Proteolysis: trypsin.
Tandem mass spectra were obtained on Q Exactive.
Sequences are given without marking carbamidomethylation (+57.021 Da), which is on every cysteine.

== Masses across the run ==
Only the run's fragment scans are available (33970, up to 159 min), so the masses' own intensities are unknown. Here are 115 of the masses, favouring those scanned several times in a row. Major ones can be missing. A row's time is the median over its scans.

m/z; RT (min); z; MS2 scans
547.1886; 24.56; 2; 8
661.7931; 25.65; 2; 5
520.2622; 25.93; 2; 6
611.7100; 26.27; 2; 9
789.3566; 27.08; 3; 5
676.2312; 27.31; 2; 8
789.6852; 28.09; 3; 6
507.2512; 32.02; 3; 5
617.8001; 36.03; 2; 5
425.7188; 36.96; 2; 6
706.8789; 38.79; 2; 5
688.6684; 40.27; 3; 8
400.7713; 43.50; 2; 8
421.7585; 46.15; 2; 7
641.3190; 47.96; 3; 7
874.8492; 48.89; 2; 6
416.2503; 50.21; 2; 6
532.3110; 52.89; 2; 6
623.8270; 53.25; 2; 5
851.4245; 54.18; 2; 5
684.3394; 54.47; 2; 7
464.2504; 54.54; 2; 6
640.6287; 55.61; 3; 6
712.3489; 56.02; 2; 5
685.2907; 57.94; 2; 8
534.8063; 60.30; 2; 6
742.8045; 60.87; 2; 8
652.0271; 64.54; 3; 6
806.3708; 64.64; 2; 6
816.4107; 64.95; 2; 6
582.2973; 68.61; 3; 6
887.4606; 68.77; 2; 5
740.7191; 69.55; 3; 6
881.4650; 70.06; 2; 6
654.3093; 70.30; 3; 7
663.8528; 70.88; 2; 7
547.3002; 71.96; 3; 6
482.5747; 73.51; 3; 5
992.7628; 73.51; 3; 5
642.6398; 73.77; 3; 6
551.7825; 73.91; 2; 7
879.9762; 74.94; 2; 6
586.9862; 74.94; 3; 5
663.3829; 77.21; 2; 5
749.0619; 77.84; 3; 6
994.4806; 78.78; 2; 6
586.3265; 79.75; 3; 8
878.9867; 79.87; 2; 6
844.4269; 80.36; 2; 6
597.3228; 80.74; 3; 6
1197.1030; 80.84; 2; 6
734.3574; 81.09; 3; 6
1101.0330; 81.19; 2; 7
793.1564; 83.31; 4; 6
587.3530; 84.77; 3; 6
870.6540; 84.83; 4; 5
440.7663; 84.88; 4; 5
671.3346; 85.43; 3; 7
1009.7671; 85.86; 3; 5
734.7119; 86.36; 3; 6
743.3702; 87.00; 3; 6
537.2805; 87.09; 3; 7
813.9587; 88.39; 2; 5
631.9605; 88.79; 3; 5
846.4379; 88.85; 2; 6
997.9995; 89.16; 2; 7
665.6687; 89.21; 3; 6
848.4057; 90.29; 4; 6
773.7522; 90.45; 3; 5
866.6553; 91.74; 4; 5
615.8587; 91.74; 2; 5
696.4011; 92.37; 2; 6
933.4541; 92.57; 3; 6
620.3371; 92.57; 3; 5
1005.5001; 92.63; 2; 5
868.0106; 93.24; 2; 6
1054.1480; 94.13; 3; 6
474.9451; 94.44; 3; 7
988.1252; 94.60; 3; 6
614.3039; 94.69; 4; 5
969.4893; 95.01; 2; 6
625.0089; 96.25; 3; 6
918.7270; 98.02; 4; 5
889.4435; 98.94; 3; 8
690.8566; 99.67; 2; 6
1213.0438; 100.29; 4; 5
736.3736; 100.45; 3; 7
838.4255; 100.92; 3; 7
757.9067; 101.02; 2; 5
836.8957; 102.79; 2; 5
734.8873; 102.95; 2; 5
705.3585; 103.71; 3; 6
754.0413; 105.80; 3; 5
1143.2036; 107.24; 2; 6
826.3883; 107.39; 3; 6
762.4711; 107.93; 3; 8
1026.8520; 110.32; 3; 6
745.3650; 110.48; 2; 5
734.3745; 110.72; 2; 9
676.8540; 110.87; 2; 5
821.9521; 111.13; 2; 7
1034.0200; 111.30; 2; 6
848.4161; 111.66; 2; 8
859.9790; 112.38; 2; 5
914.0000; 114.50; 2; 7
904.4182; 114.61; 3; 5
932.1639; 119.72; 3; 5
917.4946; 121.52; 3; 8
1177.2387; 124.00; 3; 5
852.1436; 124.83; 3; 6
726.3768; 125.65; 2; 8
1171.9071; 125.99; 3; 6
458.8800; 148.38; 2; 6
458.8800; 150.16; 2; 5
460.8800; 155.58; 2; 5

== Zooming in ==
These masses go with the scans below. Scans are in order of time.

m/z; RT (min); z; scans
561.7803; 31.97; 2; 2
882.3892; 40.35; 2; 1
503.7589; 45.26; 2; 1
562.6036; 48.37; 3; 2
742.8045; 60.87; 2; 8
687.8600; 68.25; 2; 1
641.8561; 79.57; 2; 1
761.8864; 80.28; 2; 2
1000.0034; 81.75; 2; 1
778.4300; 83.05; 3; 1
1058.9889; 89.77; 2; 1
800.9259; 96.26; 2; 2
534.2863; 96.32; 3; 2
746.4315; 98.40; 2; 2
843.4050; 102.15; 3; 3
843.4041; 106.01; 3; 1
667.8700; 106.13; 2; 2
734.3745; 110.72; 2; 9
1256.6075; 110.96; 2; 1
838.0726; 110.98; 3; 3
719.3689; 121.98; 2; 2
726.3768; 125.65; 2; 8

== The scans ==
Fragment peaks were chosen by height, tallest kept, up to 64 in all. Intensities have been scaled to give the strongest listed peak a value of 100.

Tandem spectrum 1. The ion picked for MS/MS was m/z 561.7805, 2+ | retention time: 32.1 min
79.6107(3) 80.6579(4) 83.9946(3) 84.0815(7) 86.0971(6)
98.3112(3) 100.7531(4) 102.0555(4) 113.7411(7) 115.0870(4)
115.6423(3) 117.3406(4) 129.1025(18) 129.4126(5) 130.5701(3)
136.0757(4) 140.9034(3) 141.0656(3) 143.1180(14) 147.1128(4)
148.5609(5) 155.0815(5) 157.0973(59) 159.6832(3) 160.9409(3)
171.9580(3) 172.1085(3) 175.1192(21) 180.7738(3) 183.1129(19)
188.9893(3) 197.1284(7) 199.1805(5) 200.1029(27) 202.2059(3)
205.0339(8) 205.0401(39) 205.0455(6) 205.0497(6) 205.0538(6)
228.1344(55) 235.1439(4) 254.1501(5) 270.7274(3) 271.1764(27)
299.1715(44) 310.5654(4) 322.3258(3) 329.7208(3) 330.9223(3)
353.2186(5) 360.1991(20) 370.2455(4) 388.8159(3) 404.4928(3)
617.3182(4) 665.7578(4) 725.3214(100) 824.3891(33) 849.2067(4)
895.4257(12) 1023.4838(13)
Leading candidate: VGAAVYSDNAR, probability 99%
Fragment ions: 129.1025 a2 | 136.0757 Imm-Y | 157.0973 b2 | 175.1192 y1 | 200.1029 int(GAA) | 228.1344 b3 | 271.1764 a4 | 299.1715 b4 | 360.1991 y3 | 725.3214 y6 | 824.3891 y7 | 895.4257 y8 | 1023.4838 y10

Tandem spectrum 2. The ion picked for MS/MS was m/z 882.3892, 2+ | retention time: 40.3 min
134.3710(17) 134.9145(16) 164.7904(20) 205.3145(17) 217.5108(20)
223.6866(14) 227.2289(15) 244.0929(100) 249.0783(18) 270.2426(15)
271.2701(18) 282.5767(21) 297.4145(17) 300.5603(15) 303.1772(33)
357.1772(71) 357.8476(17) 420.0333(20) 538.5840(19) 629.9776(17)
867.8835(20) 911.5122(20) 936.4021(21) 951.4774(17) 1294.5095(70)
Leading candidate: NELLGGEDSQSSEDQR, probability 90%
Fragment ions: 244.0929 b2 | 303.1772 y2 | 357.1772 b3 | 936.4021 y8 | 1294.5095 y12

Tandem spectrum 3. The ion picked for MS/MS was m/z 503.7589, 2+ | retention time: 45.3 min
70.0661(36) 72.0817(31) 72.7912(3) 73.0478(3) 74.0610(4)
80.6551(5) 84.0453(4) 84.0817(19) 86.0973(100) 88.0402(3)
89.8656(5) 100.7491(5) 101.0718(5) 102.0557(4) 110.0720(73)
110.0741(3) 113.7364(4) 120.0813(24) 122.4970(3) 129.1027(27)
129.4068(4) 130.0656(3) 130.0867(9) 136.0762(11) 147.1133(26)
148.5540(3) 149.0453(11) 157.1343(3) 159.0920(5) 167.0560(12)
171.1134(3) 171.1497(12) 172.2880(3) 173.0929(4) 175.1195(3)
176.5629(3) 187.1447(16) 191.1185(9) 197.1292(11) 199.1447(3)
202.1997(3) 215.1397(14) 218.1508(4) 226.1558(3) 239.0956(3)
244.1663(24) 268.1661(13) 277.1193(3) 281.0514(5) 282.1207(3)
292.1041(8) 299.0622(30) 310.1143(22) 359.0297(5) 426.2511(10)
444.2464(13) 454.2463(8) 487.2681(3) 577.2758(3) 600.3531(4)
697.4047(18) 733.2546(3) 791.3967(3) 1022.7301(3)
Leading candidate: DGHPLGWPK, probability 99%
Fragment ions: 70.0661 Imm-P | 84.0817 Imm-K-NH3 | 86.0973 Imm-L/I | 88.0402 a1 | 110.0720 Imm-H | 129.1027 y1-H2O | 130.0867 y1-NH3 | 147.1133 y1 | 159.0920 Imm-W | 171.1134 int(LG) | 226.1558 y2-H2O | 244.1663 y2 | 268.1661 int(PLG) | 282.1207 a3 | 292.1041 b3-H2O | 310.1143 b3 | 454.2463 int(PLGW) | 487.2681 y4 | 577.2758 b6 | 600.3531 y5 | 697.4047 y6

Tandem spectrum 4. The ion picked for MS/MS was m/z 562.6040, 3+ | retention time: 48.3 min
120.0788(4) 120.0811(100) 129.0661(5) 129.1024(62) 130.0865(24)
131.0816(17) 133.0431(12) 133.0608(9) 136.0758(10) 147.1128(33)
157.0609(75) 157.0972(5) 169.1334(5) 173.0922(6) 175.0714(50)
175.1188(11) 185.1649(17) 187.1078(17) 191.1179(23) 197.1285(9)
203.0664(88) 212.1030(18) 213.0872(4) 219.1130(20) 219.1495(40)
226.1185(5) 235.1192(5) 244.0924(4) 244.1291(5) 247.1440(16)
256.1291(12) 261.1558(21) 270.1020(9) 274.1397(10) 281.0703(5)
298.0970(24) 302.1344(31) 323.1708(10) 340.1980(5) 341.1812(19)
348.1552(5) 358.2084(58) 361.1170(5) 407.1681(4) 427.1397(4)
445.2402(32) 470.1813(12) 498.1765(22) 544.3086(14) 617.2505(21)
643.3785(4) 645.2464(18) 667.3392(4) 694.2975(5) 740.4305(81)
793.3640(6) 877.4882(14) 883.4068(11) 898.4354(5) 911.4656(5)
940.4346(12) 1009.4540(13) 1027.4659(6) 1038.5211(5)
Leading candidate: SDVFAECHPVVSPNK, probability 99%
Fragment ions: 120.0811 Imm-F | 129.1024 y1-H2O | 130.0865 y1-NH3 | 131.0816 y2++ | 133.0431 Imm-C(cam) | 147.1128 y1 | 169.1334 int(PV-CO) | 175.0714 a2 | 187.1078 int(VS) | 191.1179 int(FA-CO) | 197.1285 int(PV) | 203.0664 b2 | 212.1030 int(PN) | 219.1130 int(FA) | 219.1495 int(VF-CO) | 235.1192 int(HP) | 244.1291 y2-NH3 | 247.1440 int(VF) | 261.1558 y2 | 270.1020 int(CH-CO) | 274.1397 a3 | 298.0970 int(CH) | 302.1344 b3 | 340.1980 y3-H2O | 341.1812 y3-NH3 | 348.1552 int(FAE) | 358.2084 y3 | 361.1170 int(AEC) | 427.1397 int(ECH) | 445.2402 y4 | 498.1765 int(AECH) | 544.3086 y5 | 643.3785 y6 | 740.4305 y7 | 877.4882 y8

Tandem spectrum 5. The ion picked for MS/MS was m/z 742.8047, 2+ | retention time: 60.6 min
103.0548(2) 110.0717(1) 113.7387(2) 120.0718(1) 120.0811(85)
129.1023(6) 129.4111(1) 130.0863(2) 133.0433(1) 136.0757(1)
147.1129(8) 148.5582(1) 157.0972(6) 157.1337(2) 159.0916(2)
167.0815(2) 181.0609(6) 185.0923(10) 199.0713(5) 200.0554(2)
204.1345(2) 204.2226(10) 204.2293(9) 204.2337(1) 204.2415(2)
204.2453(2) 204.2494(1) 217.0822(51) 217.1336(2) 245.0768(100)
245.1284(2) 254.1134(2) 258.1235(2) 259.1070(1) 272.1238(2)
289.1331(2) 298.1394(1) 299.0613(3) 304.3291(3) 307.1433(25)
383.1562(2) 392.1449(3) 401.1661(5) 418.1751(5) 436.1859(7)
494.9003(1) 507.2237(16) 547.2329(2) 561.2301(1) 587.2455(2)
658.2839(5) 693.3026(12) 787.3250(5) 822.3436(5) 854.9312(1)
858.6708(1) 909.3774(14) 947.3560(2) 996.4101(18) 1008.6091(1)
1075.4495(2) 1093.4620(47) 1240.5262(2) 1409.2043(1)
Leading candidate: no reliable match

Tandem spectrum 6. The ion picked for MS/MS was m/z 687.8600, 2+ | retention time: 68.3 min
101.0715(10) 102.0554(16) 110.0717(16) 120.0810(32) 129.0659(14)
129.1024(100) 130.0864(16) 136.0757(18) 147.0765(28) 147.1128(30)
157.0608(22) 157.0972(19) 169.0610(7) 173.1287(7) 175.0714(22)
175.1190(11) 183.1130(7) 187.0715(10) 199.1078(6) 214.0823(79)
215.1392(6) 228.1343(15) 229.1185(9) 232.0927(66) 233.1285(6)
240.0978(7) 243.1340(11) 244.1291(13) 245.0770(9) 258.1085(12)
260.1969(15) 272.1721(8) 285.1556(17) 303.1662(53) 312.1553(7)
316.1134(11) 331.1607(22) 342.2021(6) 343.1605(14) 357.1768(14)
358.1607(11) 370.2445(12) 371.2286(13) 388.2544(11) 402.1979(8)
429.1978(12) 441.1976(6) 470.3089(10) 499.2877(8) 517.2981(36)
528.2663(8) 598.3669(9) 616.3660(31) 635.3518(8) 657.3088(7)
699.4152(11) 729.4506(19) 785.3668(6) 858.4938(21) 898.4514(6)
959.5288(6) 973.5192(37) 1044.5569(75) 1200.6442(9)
Leading candidate: SSGVADELVEQIK, probability 99%
Fragment ions: 101.0715 Imm-Q | 102.0554 Imm-E | 129.1024 y1-H2O | 130.0864 y1-NH3 | 147.0765 a2 | 147.1128 y1 | 157.0608 b2-H2O | 157.0972 int(GV) | 175.0714 b2 | 187.0715 int(AD) | 214.0823 b3-H2O | 215.1392 int(EL-CO) | 228.1343 int(GVA) | 229.1185 int(VE) | 232.0927 b3 | 240.0978 int(EQ-H2O) | 243.1340 int(EL) | 244.1291 int(SGV) | 245.0770 int(DE) | 258.1085 int(EQ) | 260.1969 y2 | 303.1662 a4 | 316.1134 int(ADE) | 331.1607 b4 | 342.2021 int(ELV) | 343.1605 int(GVAD) | 357.1768 int(VEQ) | 358.1607 int(DEL) | 370.2445 y3-H2O | 371.2286 y3-NH3 | 388.2544 y3 | 402.1979 b5 | 429.1978 int(ADEL) | 499.2877 y4-H2O | 517.2981 y4 | 616.3660 y5 | 729.4506 y6 | 858.4938 y7 | 973.5192 y8 | 1044.5569 y9 | 1200.6442 y11

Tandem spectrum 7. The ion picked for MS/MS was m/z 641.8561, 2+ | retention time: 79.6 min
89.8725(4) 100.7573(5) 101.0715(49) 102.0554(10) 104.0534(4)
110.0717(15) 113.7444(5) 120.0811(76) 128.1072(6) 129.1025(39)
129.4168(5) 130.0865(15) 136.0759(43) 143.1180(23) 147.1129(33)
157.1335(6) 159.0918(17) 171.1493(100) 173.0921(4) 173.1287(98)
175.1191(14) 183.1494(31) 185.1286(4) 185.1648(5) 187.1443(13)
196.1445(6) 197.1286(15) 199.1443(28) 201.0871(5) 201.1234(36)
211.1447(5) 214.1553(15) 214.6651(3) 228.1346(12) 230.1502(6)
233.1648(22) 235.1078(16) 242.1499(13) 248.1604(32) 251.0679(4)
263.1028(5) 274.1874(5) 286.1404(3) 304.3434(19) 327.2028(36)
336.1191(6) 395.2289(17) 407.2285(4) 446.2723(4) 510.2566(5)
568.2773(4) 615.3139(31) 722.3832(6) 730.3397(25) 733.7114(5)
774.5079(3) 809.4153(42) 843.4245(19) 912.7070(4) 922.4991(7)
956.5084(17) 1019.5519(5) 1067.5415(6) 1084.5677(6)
Leading candidate: VVQLLDGYFTK, probability 99%
Fragment ions: 101.0715 Imm-Q | 120.0811 Imm-F | 129.1025 y1-H2O | 130.0865 y1-NH3 | 136.0759 Imm-Y | 147.1129 y1 | 171.1493 a2 | 199.1443 b2 | 214.1553 int(QL-CO) | 228.1346 int(VQ) | 230.1502 y2-H2O | 242.1499 int(QL) | 248.1604 y2 | 286.1404 int(LDG) | 327.2028 b3 | 336.1191 int(DGY) | 395.2289 y3 | 615.3139 y5 | 730.3397 y6 | 843.4245 y7 | 956.5084 y8 | 1067.5415 y9-NH3 | 1084.5677 y9

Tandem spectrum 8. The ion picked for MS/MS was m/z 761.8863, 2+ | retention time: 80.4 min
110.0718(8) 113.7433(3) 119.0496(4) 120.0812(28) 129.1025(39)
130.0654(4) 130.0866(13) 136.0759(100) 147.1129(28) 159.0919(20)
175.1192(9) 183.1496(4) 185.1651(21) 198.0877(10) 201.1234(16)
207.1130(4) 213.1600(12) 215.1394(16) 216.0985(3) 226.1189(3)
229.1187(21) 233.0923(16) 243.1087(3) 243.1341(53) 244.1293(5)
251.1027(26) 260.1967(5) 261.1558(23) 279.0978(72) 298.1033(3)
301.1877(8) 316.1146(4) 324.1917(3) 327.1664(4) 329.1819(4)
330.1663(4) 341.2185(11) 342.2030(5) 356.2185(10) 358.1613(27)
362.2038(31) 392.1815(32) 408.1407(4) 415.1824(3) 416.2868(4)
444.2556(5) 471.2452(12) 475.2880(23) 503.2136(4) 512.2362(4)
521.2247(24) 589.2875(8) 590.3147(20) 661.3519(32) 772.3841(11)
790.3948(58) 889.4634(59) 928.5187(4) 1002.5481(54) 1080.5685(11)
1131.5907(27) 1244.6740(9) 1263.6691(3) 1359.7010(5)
Leading candidate: YDLELVEADLTNK, probability 99%
Fragment ions: 129.1025 y1-H2O | 130.0866 y1-NH3 | 136.0759 Imm-Y | 147.1129 y1 | 185.1651 int(LV-CO) | 198.0877 int(TN-H2O) | 201.1234 int(DL-CO) | 213.1600 int(LV) | 215.1394 int(LT) | 216.0985 int(TN) | 229.1187 int(DL) | 243.1341 int(LE) | 244.1293 y2-NH3 | 251.1027 a2 | 261.1558 y2 | 279.0978 b2 | 298.1033 int(EAD-H2O) | 316.1146 int(EAD) | 324.1917 int(ELV-H2O) | 329.1819 int(LTN) | 330.1663 int(DLT) | 342.2030 int(ELV) | 356.2185 int(LEL) | 358.1613 int(DLE) | 362.2038 y3 | 392.1815 b3 | 415.1824 int(VEAD) | 471.2452 int(DLEL) | 475.2880 y4 | 503.2136 b4-H2O | 521.2247 b4 | 590.3147 y5 | 661.3519 y6 | 772.3841 y7-H2O | 790.3948 y7 | 889.4634 y8 | 1002.5481 y9 | 1131.5907 y10 | 1244.6740 y11 | 1359.7010 y12

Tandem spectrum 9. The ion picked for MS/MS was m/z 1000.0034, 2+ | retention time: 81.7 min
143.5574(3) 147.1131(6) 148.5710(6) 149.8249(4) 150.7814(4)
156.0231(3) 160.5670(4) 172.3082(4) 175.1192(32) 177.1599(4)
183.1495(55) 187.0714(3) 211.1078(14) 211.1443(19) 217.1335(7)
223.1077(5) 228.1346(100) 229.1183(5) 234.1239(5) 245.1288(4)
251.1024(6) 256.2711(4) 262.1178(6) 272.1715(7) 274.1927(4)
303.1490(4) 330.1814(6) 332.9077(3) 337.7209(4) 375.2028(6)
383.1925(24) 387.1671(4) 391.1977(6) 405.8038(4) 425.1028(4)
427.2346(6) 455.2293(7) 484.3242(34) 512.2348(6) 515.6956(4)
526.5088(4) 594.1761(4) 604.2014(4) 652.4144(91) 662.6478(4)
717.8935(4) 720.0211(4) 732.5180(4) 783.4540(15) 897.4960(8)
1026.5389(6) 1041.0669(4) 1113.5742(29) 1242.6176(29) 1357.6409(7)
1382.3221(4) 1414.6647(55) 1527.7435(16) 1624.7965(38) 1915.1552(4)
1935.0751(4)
Leading candidate: LNFPIGDESENMPAPVIR, probability 99%
Fragment ions: 175.1192 y1 | 183.1495 int(PI-CO) | 211.1078 b2-NH3 | 211.1443 int(PI) | 217.1335 int(FP-CO) | 228.1346 b2 | 234.1239 int(NF-CO) | 245.1288 int(FP) | 262.1178 int(NF) | 375.2028 b3 | 383.1925 int(PIGD) | 455.2293 b4-NH3 | 484.3242 y4 | 512.2348 int(PIGDE) | 652.4144 y6 | 783.4540 y7 | 897.4960 y8 | 1026.5389 y9 | 1113.5742 y10 | 1242.6176 y11 | 1357.6409 y12 | 1414.6647 y13 | 1527.7435 y14 | 1624.7965 y15

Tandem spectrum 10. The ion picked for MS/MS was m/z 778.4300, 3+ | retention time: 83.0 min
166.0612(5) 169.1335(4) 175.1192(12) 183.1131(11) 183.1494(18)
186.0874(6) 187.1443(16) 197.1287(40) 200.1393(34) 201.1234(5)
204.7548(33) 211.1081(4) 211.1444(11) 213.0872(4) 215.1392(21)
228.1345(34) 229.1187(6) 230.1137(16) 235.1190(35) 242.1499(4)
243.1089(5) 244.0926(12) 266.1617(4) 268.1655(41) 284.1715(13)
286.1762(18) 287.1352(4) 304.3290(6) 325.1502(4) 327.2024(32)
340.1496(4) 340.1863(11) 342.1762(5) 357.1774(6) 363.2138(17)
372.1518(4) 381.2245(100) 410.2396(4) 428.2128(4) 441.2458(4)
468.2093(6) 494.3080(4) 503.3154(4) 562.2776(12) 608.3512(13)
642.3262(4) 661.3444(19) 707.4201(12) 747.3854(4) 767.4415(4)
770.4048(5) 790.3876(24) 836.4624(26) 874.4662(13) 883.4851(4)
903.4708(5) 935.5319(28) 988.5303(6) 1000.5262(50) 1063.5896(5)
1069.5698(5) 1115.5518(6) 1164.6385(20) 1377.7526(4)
Leading candidate: ITAIQNELANVTQVEVNIPHK picked at isotope +2, probability 99%
Fragment ions: 183.1131 int(VT-H2O) | 183.1494 int(IP-CO) | 186.0874 int(AN) | 187.1443 a2 | 197.1287 b2-H2O | 200.1393 int(QV-CO) | 201.1234 int(VT) | 211.1081 int(VE-H2O) | 211.1444 int(IP) | 215.1392 b2 | 228.1345 int(QV) | 229.1187 int(VE) | 230.1137 int(TQ) | 235.1190 int(PH) | 242.1499 int(IQ) | 243.1089 int(QN) | 244.0926 int(NE) | 266.1617 y2-H2O | 268.1655 b3-H2O | 284.1715 y2 | 286.1762 b3 | 327.2024 int(VNI) | 357.1774 int(NEL) | 363.2138 y3-H2O | 372.1518 int(QNE) | 381.2245 y3 | 428.2128 int(NELA) | 494.3080 y4 | 608.3512 y5 | 707.4201 y6 | 770.4048 b7 | 836.4624 y7 | 883.4851 b8 | 935.5319 y8 | 1063.5896 y9 | 1164.6385 y10 | 1377.7526 y12

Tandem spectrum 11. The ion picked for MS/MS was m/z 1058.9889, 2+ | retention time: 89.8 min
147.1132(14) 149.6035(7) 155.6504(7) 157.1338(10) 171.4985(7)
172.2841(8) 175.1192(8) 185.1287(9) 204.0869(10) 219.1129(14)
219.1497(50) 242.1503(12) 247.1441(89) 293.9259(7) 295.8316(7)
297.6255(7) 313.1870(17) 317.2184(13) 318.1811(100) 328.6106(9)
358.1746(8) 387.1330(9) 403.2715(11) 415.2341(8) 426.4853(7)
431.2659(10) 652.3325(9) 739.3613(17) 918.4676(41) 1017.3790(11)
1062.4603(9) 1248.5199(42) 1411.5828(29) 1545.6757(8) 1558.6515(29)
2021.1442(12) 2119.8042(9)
Leading candidate: VFALQFYGECYSGYN(deam)GLK, probability 98%
Fragment ions: 147.1132 y1 | 157.1338 int(AL-CO) | 185.1287 int(AL) | 219.1129 int(FA) | 219.1497 a2 | 242.1503 int(LQ) | 247.1441 b2 | 313.1870 int(ALQ) | 317.2184 y3 | 318.1811 b3 | 403.2715 a4 | 431.2659 b4 | 652.3325 y6 | 739.3613 y7 | 1062.4603 y9 | 1248.5199 y11 | 1411.5828 y12 | 1558.6515 y13

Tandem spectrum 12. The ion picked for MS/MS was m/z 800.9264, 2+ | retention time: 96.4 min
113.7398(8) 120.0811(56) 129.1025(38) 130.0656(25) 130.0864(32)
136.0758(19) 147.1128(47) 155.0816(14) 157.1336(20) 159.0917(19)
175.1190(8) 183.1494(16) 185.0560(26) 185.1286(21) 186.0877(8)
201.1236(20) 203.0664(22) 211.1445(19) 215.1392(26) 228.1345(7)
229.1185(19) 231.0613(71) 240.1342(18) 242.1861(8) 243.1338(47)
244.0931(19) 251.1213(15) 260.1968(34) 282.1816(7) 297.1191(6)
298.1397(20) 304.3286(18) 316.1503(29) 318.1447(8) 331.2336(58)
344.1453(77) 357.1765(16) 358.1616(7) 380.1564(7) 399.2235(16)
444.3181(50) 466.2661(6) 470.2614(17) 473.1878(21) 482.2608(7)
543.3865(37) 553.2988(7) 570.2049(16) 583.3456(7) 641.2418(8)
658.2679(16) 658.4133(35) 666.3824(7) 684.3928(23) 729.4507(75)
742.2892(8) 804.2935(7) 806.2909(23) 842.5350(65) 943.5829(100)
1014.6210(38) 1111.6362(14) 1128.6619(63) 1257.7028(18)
Leading candidate: DDLENATLADVLALK, probability 99%
Fragment ions: 129.1025 y1-H2O | 130.0864 y1-NH3 | 147.1128 y1 | 157.1336 int(LA-CO) | 185.1286 int(LA) | 186.0877 int(NA) | 201.1236 int(DL-CO) | 203.0664 a2 | 215.1392 int(TL) | 229.1185 int(DL) | 231.0613 b2 | 242.1861 y2-H2O | 243.1338 int(LE) | 244.0931 int(EN) | 260.1968 y2 | 316.1503 a3 | 331.2336 y3 | 344.1453 b3 | 357.1765 int(LEN) | 358.1616 int(DLE) | 399.2235 int(LADV) | 444.3181 y4 | 473.1878 b4 | 543.3865 y5 | 570.2049 b5-NH3 | 641.2418 b6-NH3 | 658.2679 b6 | 658.4133 y6 | 729.4507 y7 | 742.2892 b7-NH3 | 842.5350 y8 | 943.5829 y9 | 1014.6210 y10 | 1111.6362 y11-NH3 | 1128.6619 y11 | 1257.7028 y12

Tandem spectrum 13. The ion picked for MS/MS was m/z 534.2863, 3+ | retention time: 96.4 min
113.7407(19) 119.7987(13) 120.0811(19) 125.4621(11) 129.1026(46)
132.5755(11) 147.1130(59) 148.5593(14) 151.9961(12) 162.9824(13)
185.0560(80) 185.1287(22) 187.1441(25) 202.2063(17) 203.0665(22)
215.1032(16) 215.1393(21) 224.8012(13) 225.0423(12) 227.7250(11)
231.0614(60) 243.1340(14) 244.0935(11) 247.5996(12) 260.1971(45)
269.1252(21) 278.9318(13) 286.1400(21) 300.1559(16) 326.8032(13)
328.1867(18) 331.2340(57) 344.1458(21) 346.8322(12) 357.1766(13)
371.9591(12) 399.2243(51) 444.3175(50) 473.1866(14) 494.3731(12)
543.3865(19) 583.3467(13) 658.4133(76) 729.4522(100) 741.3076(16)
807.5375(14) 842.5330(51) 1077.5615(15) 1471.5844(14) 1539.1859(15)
The same neutral mass as scan 12, in a different charge state and at about the same time. Shared peaks include that scan's y1, y2, y3, y4, y5, y6, y7 and y8.
Leading candidate: DDLENATLADVLALK, probability 99%
Fragment ions: 129.1026 y1-H2O | 147.1130 y1 | 185.1287 int(LA) | 187.1441 int(TL-CO) | 203.0665 a2 | 215.1032 int(DV) | 215.1393 int(TL) | 231.0614 b2 | 243.1340 int(LE) | 244.0935 int(EN) | 260.1971 y2 | 286.1400 int(ADV) | 300.1559 int(LAD) | 328.1867 int(DVL) | 331.2340 y3 | 344.1458 b3 | 357.1766 int(LEN) | 399.2243 int(LADV) | 444.3175 y4 | 473.1866 b4 | 543.3865 y5 | 658.4133 y6 | 729.4522 y7 | 741.3076 b7-H2O | 842.5330 y8

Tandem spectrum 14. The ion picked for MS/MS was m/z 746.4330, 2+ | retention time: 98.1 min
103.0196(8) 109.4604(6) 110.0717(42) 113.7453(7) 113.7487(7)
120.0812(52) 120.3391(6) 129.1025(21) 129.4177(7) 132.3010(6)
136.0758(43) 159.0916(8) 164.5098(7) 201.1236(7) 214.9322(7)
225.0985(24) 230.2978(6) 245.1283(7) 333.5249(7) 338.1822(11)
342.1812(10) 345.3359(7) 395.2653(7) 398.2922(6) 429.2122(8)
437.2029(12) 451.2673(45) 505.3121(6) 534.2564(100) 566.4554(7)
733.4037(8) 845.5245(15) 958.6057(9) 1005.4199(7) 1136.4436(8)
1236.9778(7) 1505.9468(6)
Leading candidate: HSLIPVVVIPPFSS, probability 90%
Fragment ions: 110.0717 Imm-H | 120.0812 Imm-F | 201.1236 int(SL) | 225.0985 b2 | 245.1283 int(PF) | 338.1822 b3 | 342.1812 int(PPF) | 395.2653 int(PVVV) | 429.2122 int(PPFS) | 437.2029 y4 | 451.2673 b4 | 534.2564 y5 | 845.5245 b8 | 958.6057 b9

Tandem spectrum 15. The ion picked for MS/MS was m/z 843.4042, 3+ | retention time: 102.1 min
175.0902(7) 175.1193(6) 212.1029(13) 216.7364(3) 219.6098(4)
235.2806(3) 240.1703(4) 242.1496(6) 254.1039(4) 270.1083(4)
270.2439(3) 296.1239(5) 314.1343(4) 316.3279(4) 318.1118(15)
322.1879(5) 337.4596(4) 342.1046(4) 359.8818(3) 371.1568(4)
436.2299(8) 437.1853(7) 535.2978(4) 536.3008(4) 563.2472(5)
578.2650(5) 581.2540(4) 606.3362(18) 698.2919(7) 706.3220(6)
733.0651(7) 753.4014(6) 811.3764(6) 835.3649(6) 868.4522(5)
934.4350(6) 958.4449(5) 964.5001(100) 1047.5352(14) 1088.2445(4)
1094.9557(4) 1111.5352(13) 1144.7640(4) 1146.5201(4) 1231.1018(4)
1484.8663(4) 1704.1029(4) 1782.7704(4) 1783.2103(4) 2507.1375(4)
Leading candidate: AMDFLQEVGPDTLM(ox)PNFAVNFR, probability 99%
Fragment ions: 175.0902 a2 | 175.1193 y1 | 212.1029 int(PN) | 242.1496 int(LQ) | 270.1083 int(GPD) | 296.1239 int(PDT-H2O) | 314.1343 int(PDT) | 318.1118 b3 | 322.1879 y2 | 371.1568 int(GPDT) | 436.2299 y3 | 535.2978 y4 | 578.2650 b5 | 606.3362 y5 | 706.3220 b6 | 753.4014 y6 | 835.3649 b7 | 934.4350 b8 | 964.5001 y8 | 1047.5352 y9-CH4SO | 1111.5352 y9

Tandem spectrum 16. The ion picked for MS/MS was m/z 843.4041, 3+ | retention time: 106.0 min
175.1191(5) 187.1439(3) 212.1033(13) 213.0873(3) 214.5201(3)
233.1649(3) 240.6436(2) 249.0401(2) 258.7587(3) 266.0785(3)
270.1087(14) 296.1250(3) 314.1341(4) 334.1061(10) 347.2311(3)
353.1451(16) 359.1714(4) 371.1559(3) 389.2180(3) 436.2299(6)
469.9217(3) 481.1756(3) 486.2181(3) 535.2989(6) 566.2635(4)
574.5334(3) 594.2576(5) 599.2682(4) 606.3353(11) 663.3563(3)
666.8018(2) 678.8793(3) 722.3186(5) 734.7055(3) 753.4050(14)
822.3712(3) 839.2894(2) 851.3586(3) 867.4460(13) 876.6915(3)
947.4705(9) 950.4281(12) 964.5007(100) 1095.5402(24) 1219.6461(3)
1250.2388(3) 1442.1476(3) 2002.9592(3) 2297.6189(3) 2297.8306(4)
Same precursor as scan 15, but 4 min later. A modification may sit on another residue here, which would move the fragments between the two sites. Shared peaks include that scan's y1, y3, y4, y5, y6 and y8.
Leading candidate: AM(ox)DFLQEVGPDTLMPNFAVNFR, probability 99%
Fragment ions: 175.1191 y1 | 212.1033 int(PN) | 213.0873 int(PD) | 270.1087 b3-CH4SO | 296.1250 int(PDT-H2O) | 314.1341 int(PDT) | 334.1061 b3 | 359.1714 int(PNF) | 371.1559 int(GPDT) | 389.2180 int(FLQ) | 436.2299 y3 | 481.1756 b4 | 535.2989 y4 | 566.2635 a5 | 594.2576 b5 | 606.3353 y5 | 722.3186 b6 | 753.4050 y6 | 851.3586 b7 | 867.4460 y7 | 947.4705 y8-NH3 | 950.4281 b8 | 964.5007 y8 | 1095.5402 y9

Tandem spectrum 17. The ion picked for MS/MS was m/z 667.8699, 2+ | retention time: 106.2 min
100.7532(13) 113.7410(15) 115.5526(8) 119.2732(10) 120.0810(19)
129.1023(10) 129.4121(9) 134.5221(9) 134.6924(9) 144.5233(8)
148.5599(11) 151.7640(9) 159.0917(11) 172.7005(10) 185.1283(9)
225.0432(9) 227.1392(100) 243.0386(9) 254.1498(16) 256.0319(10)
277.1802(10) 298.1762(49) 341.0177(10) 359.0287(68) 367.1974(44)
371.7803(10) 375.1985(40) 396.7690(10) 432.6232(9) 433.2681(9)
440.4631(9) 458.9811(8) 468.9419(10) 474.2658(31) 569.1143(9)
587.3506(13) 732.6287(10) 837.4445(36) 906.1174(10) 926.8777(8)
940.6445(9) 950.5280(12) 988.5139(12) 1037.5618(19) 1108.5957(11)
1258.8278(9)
Leading candidate: (ac)-ALASLSYLVNGGK, probability 99%
Fragment ions: 129.1023 y1-H2O | 185.1283 int(LA) | 227.1392 b2 | 298.1762 b3 | 367.1974 b4-H2O | 375.1985 y4 | 474.2658 y5 | 587.3506 y6 | 837.4445 y8 | 950.5280 y9 | 1037.5618 y10 | 1108.5957 y11

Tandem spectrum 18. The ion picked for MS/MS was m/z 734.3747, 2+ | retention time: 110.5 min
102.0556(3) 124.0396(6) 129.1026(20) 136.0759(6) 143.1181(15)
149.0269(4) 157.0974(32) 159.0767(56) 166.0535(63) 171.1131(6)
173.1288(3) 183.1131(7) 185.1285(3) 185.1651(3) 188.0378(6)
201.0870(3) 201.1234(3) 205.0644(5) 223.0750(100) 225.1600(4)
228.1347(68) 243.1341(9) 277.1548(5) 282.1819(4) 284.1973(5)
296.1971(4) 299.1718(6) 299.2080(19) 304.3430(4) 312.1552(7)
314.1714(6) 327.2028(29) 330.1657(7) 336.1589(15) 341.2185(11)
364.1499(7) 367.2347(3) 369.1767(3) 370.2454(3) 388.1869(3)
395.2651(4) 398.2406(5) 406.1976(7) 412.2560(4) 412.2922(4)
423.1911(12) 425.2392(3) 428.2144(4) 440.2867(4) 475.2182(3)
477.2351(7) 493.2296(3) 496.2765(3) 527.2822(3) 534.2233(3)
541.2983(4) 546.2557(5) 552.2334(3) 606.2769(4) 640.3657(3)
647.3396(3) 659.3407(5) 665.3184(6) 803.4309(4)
Leading candidate: unknown

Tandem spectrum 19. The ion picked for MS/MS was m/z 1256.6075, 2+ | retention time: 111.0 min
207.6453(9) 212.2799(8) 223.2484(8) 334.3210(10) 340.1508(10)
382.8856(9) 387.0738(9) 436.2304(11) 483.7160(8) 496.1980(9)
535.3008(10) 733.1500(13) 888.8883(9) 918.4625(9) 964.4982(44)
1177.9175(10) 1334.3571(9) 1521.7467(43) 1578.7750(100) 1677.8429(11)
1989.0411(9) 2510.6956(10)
Compared with scan 16, the neutral mass is about 15.99 Da lighter. Recurring here: scan 16's y3, y4 and y8.
Leading candidate: AMDFLQEVGPDTLMPNFAVNFR, probability 90%
Fragment ions: 436.2304 y3 | 535.3008 y4 | 964.4982 y8 | 1521.7467 y13 | 1578.7750 y14 | 1677.8429 y15

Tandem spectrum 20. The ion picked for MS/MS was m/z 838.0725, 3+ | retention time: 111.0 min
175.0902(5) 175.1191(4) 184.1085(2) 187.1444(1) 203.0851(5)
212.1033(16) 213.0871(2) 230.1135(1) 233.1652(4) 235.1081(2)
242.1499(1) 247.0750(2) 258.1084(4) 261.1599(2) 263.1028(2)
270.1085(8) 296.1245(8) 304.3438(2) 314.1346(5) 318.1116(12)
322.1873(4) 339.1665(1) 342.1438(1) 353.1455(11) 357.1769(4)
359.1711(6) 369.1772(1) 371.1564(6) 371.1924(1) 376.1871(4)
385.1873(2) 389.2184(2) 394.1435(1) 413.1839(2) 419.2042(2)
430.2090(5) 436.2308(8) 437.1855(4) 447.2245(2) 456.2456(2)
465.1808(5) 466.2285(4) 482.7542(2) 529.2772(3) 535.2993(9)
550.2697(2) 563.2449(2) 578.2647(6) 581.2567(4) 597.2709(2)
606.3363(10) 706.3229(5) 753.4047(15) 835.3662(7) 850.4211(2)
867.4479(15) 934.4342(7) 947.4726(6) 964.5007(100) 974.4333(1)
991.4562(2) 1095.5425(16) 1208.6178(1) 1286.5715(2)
The same neutral mass as scan 19, in a different charge state and at about the same time. Shared peaks include that scan's y3, y4 and y8.
Leading candidate: AMDFLQEVGPDTLMPNFAVNFR, probability 99%
Fragment ions: 175.0902 a2 | 175.1191 y1 | 184.1085 int(PN-CO) | 203.0851 b2 | 212.1033 int(PN) | 213.0871 int(PD) | 230.1135 int(QE-CO) | 233.1652 int(FL-CO) | 235.1081 int(DF-CO) | 242.1499 int(LQ) | 247.0750 int(MD) | 258.1084 int(QE) | 261.1599 int(FL) | 263.1028 int(DF) | 270.1085 int(GPD) | 296.1245 int(PDT-H2O) | 314.1346 int(PDT) | 318.1116 b3 | 322.1873 y2 | 339.1665 int(QEV-H2O) | 357.1769 int(QEV) | 359.1711 int(PNF) | 369.1772 int(VGPD) | 371.1564 int(GPDT) | 371.1924 int(LQE) | 376.1871 int(DFL) | 389.2184 int(FLQ) | 394.1435 int(MDF) | 419.2042 y3-NH3 | 430.2090 int(PNFA) | 436.2308 y3 | 437.1855 a4 | 465.1808 b4 | 482.7542 y8++ | 529.2772 int(PNFAV) | 535.2993 y4 | 550.2697 a5 | 578.2647 b5 | 606.3363 y5 | 706.3229 b6 | 753.4047 y6 | 835.3662 b7 | 850.4211 y7-NH3 | 867.4479 y7 | 934.4342 b8 | 947.4726 y8-NH3 | 964.5007 y8 | 974.4333 b9-NH3 | 991.4562 b9 | 1095.5425 y9 | 1208.6178 y10 | 1286.5715 b12-H2O

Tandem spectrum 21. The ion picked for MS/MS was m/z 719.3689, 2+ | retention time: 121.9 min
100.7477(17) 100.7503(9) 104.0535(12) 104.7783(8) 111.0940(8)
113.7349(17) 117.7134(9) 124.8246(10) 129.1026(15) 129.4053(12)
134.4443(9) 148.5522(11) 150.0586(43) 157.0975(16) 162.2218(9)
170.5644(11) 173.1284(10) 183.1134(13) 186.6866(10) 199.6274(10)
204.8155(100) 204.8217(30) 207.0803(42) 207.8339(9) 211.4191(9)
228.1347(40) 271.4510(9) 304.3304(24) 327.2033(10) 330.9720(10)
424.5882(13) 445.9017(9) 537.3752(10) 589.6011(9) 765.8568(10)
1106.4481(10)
Leading candidate: GVAVIADYLESLGM, probability 90%
Fragment ions: 104.0535 Imm-M | 129.1026 a2 | 150.0586 y1 | 157.0975 b2 | 207.0803 y2 | 228.1347 b3 | 327.2033 b4

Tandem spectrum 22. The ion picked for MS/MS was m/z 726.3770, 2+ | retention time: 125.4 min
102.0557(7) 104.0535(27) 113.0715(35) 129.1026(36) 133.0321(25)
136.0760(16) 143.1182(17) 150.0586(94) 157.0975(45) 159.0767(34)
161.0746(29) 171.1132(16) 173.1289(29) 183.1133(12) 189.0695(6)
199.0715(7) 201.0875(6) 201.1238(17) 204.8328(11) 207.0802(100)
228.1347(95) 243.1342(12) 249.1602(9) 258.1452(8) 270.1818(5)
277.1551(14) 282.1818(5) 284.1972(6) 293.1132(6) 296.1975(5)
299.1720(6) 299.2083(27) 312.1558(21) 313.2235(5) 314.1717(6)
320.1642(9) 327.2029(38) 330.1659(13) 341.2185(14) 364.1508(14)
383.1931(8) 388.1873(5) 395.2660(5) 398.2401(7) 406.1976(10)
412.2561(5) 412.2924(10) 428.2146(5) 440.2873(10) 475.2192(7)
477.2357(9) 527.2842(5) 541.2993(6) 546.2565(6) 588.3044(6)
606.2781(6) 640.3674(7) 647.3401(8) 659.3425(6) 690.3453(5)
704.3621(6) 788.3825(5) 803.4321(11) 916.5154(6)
Leading candidate: unknown

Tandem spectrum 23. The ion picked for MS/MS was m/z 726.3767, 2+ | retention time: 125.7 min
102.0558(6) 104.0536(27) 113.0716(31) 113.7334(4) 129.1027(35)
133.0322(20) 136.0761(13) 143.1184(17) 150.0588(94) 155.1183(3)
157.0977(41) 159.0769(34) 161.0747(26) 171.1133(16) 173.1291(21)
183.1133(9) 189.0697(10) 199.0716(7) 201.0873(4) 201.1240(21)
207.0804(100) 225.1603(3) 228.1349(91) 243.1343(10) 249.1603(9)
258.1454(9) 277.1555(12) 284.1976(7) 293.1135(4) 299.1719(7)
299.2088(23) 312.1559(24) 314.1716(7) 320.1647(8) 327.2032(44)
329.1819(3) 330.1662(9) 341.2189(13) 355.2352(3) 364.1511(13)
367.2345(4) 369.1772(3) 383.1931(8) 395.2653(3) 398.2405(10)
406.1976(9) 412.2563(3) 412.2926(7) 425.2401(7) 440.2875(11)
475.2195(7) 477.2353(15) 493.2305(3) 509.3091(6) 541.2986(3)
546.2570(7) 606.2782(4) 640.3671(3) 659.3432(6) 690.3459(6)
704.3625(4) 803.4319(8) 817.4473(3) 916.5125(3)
Leading candidate: no confident match

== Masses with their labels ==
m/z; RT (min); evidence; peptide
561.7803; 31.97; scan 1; VGAAVYSDNAR
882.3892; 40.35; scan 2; NELLGGEDSQSSEDQR
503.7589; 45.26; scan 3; DGHPLGWPK
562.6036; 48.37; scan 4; SDVFAECHPVVSPNK
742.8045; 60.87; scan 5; not assigned
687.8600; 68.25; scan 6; SSGVADELVEQIK
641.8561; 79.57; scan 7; VVQLLDGYFTK
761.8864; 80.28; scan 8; YDLELVEADLTNK
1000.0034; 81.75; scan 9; LNFPIGDESENMPAPVIR
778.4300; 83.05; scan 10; ITAIQNELANVTQVEVNIPHK picked at isotope +2
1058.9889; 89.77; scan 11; VFALQFYGECYSGYN(deam)GLK
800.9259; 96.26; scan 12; DDLENATLADVLALK
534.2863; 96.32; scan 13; DDLENATLADVLALK
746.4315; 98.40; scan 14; HSLIPVVVIPPFSS
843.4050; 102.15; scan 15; AMDFLQEVGPDTLM(ox)PNFAVNFR
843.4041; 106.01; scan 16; AM(ox)DFLQEVGPDTLMPNFAVNFR
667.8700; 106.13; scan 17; (ac)-ALASLSYLVNGGK
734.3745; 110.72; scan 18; not assigned
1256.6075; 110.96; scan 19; AMDFLQEVGPDTLMPNFAVNFR
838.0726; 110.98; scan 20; AMDFLQEVGPDTLMPNFAVNFR
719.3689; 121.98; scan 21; GVAVIADYLESLGM
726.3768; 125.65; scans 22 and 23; not assigned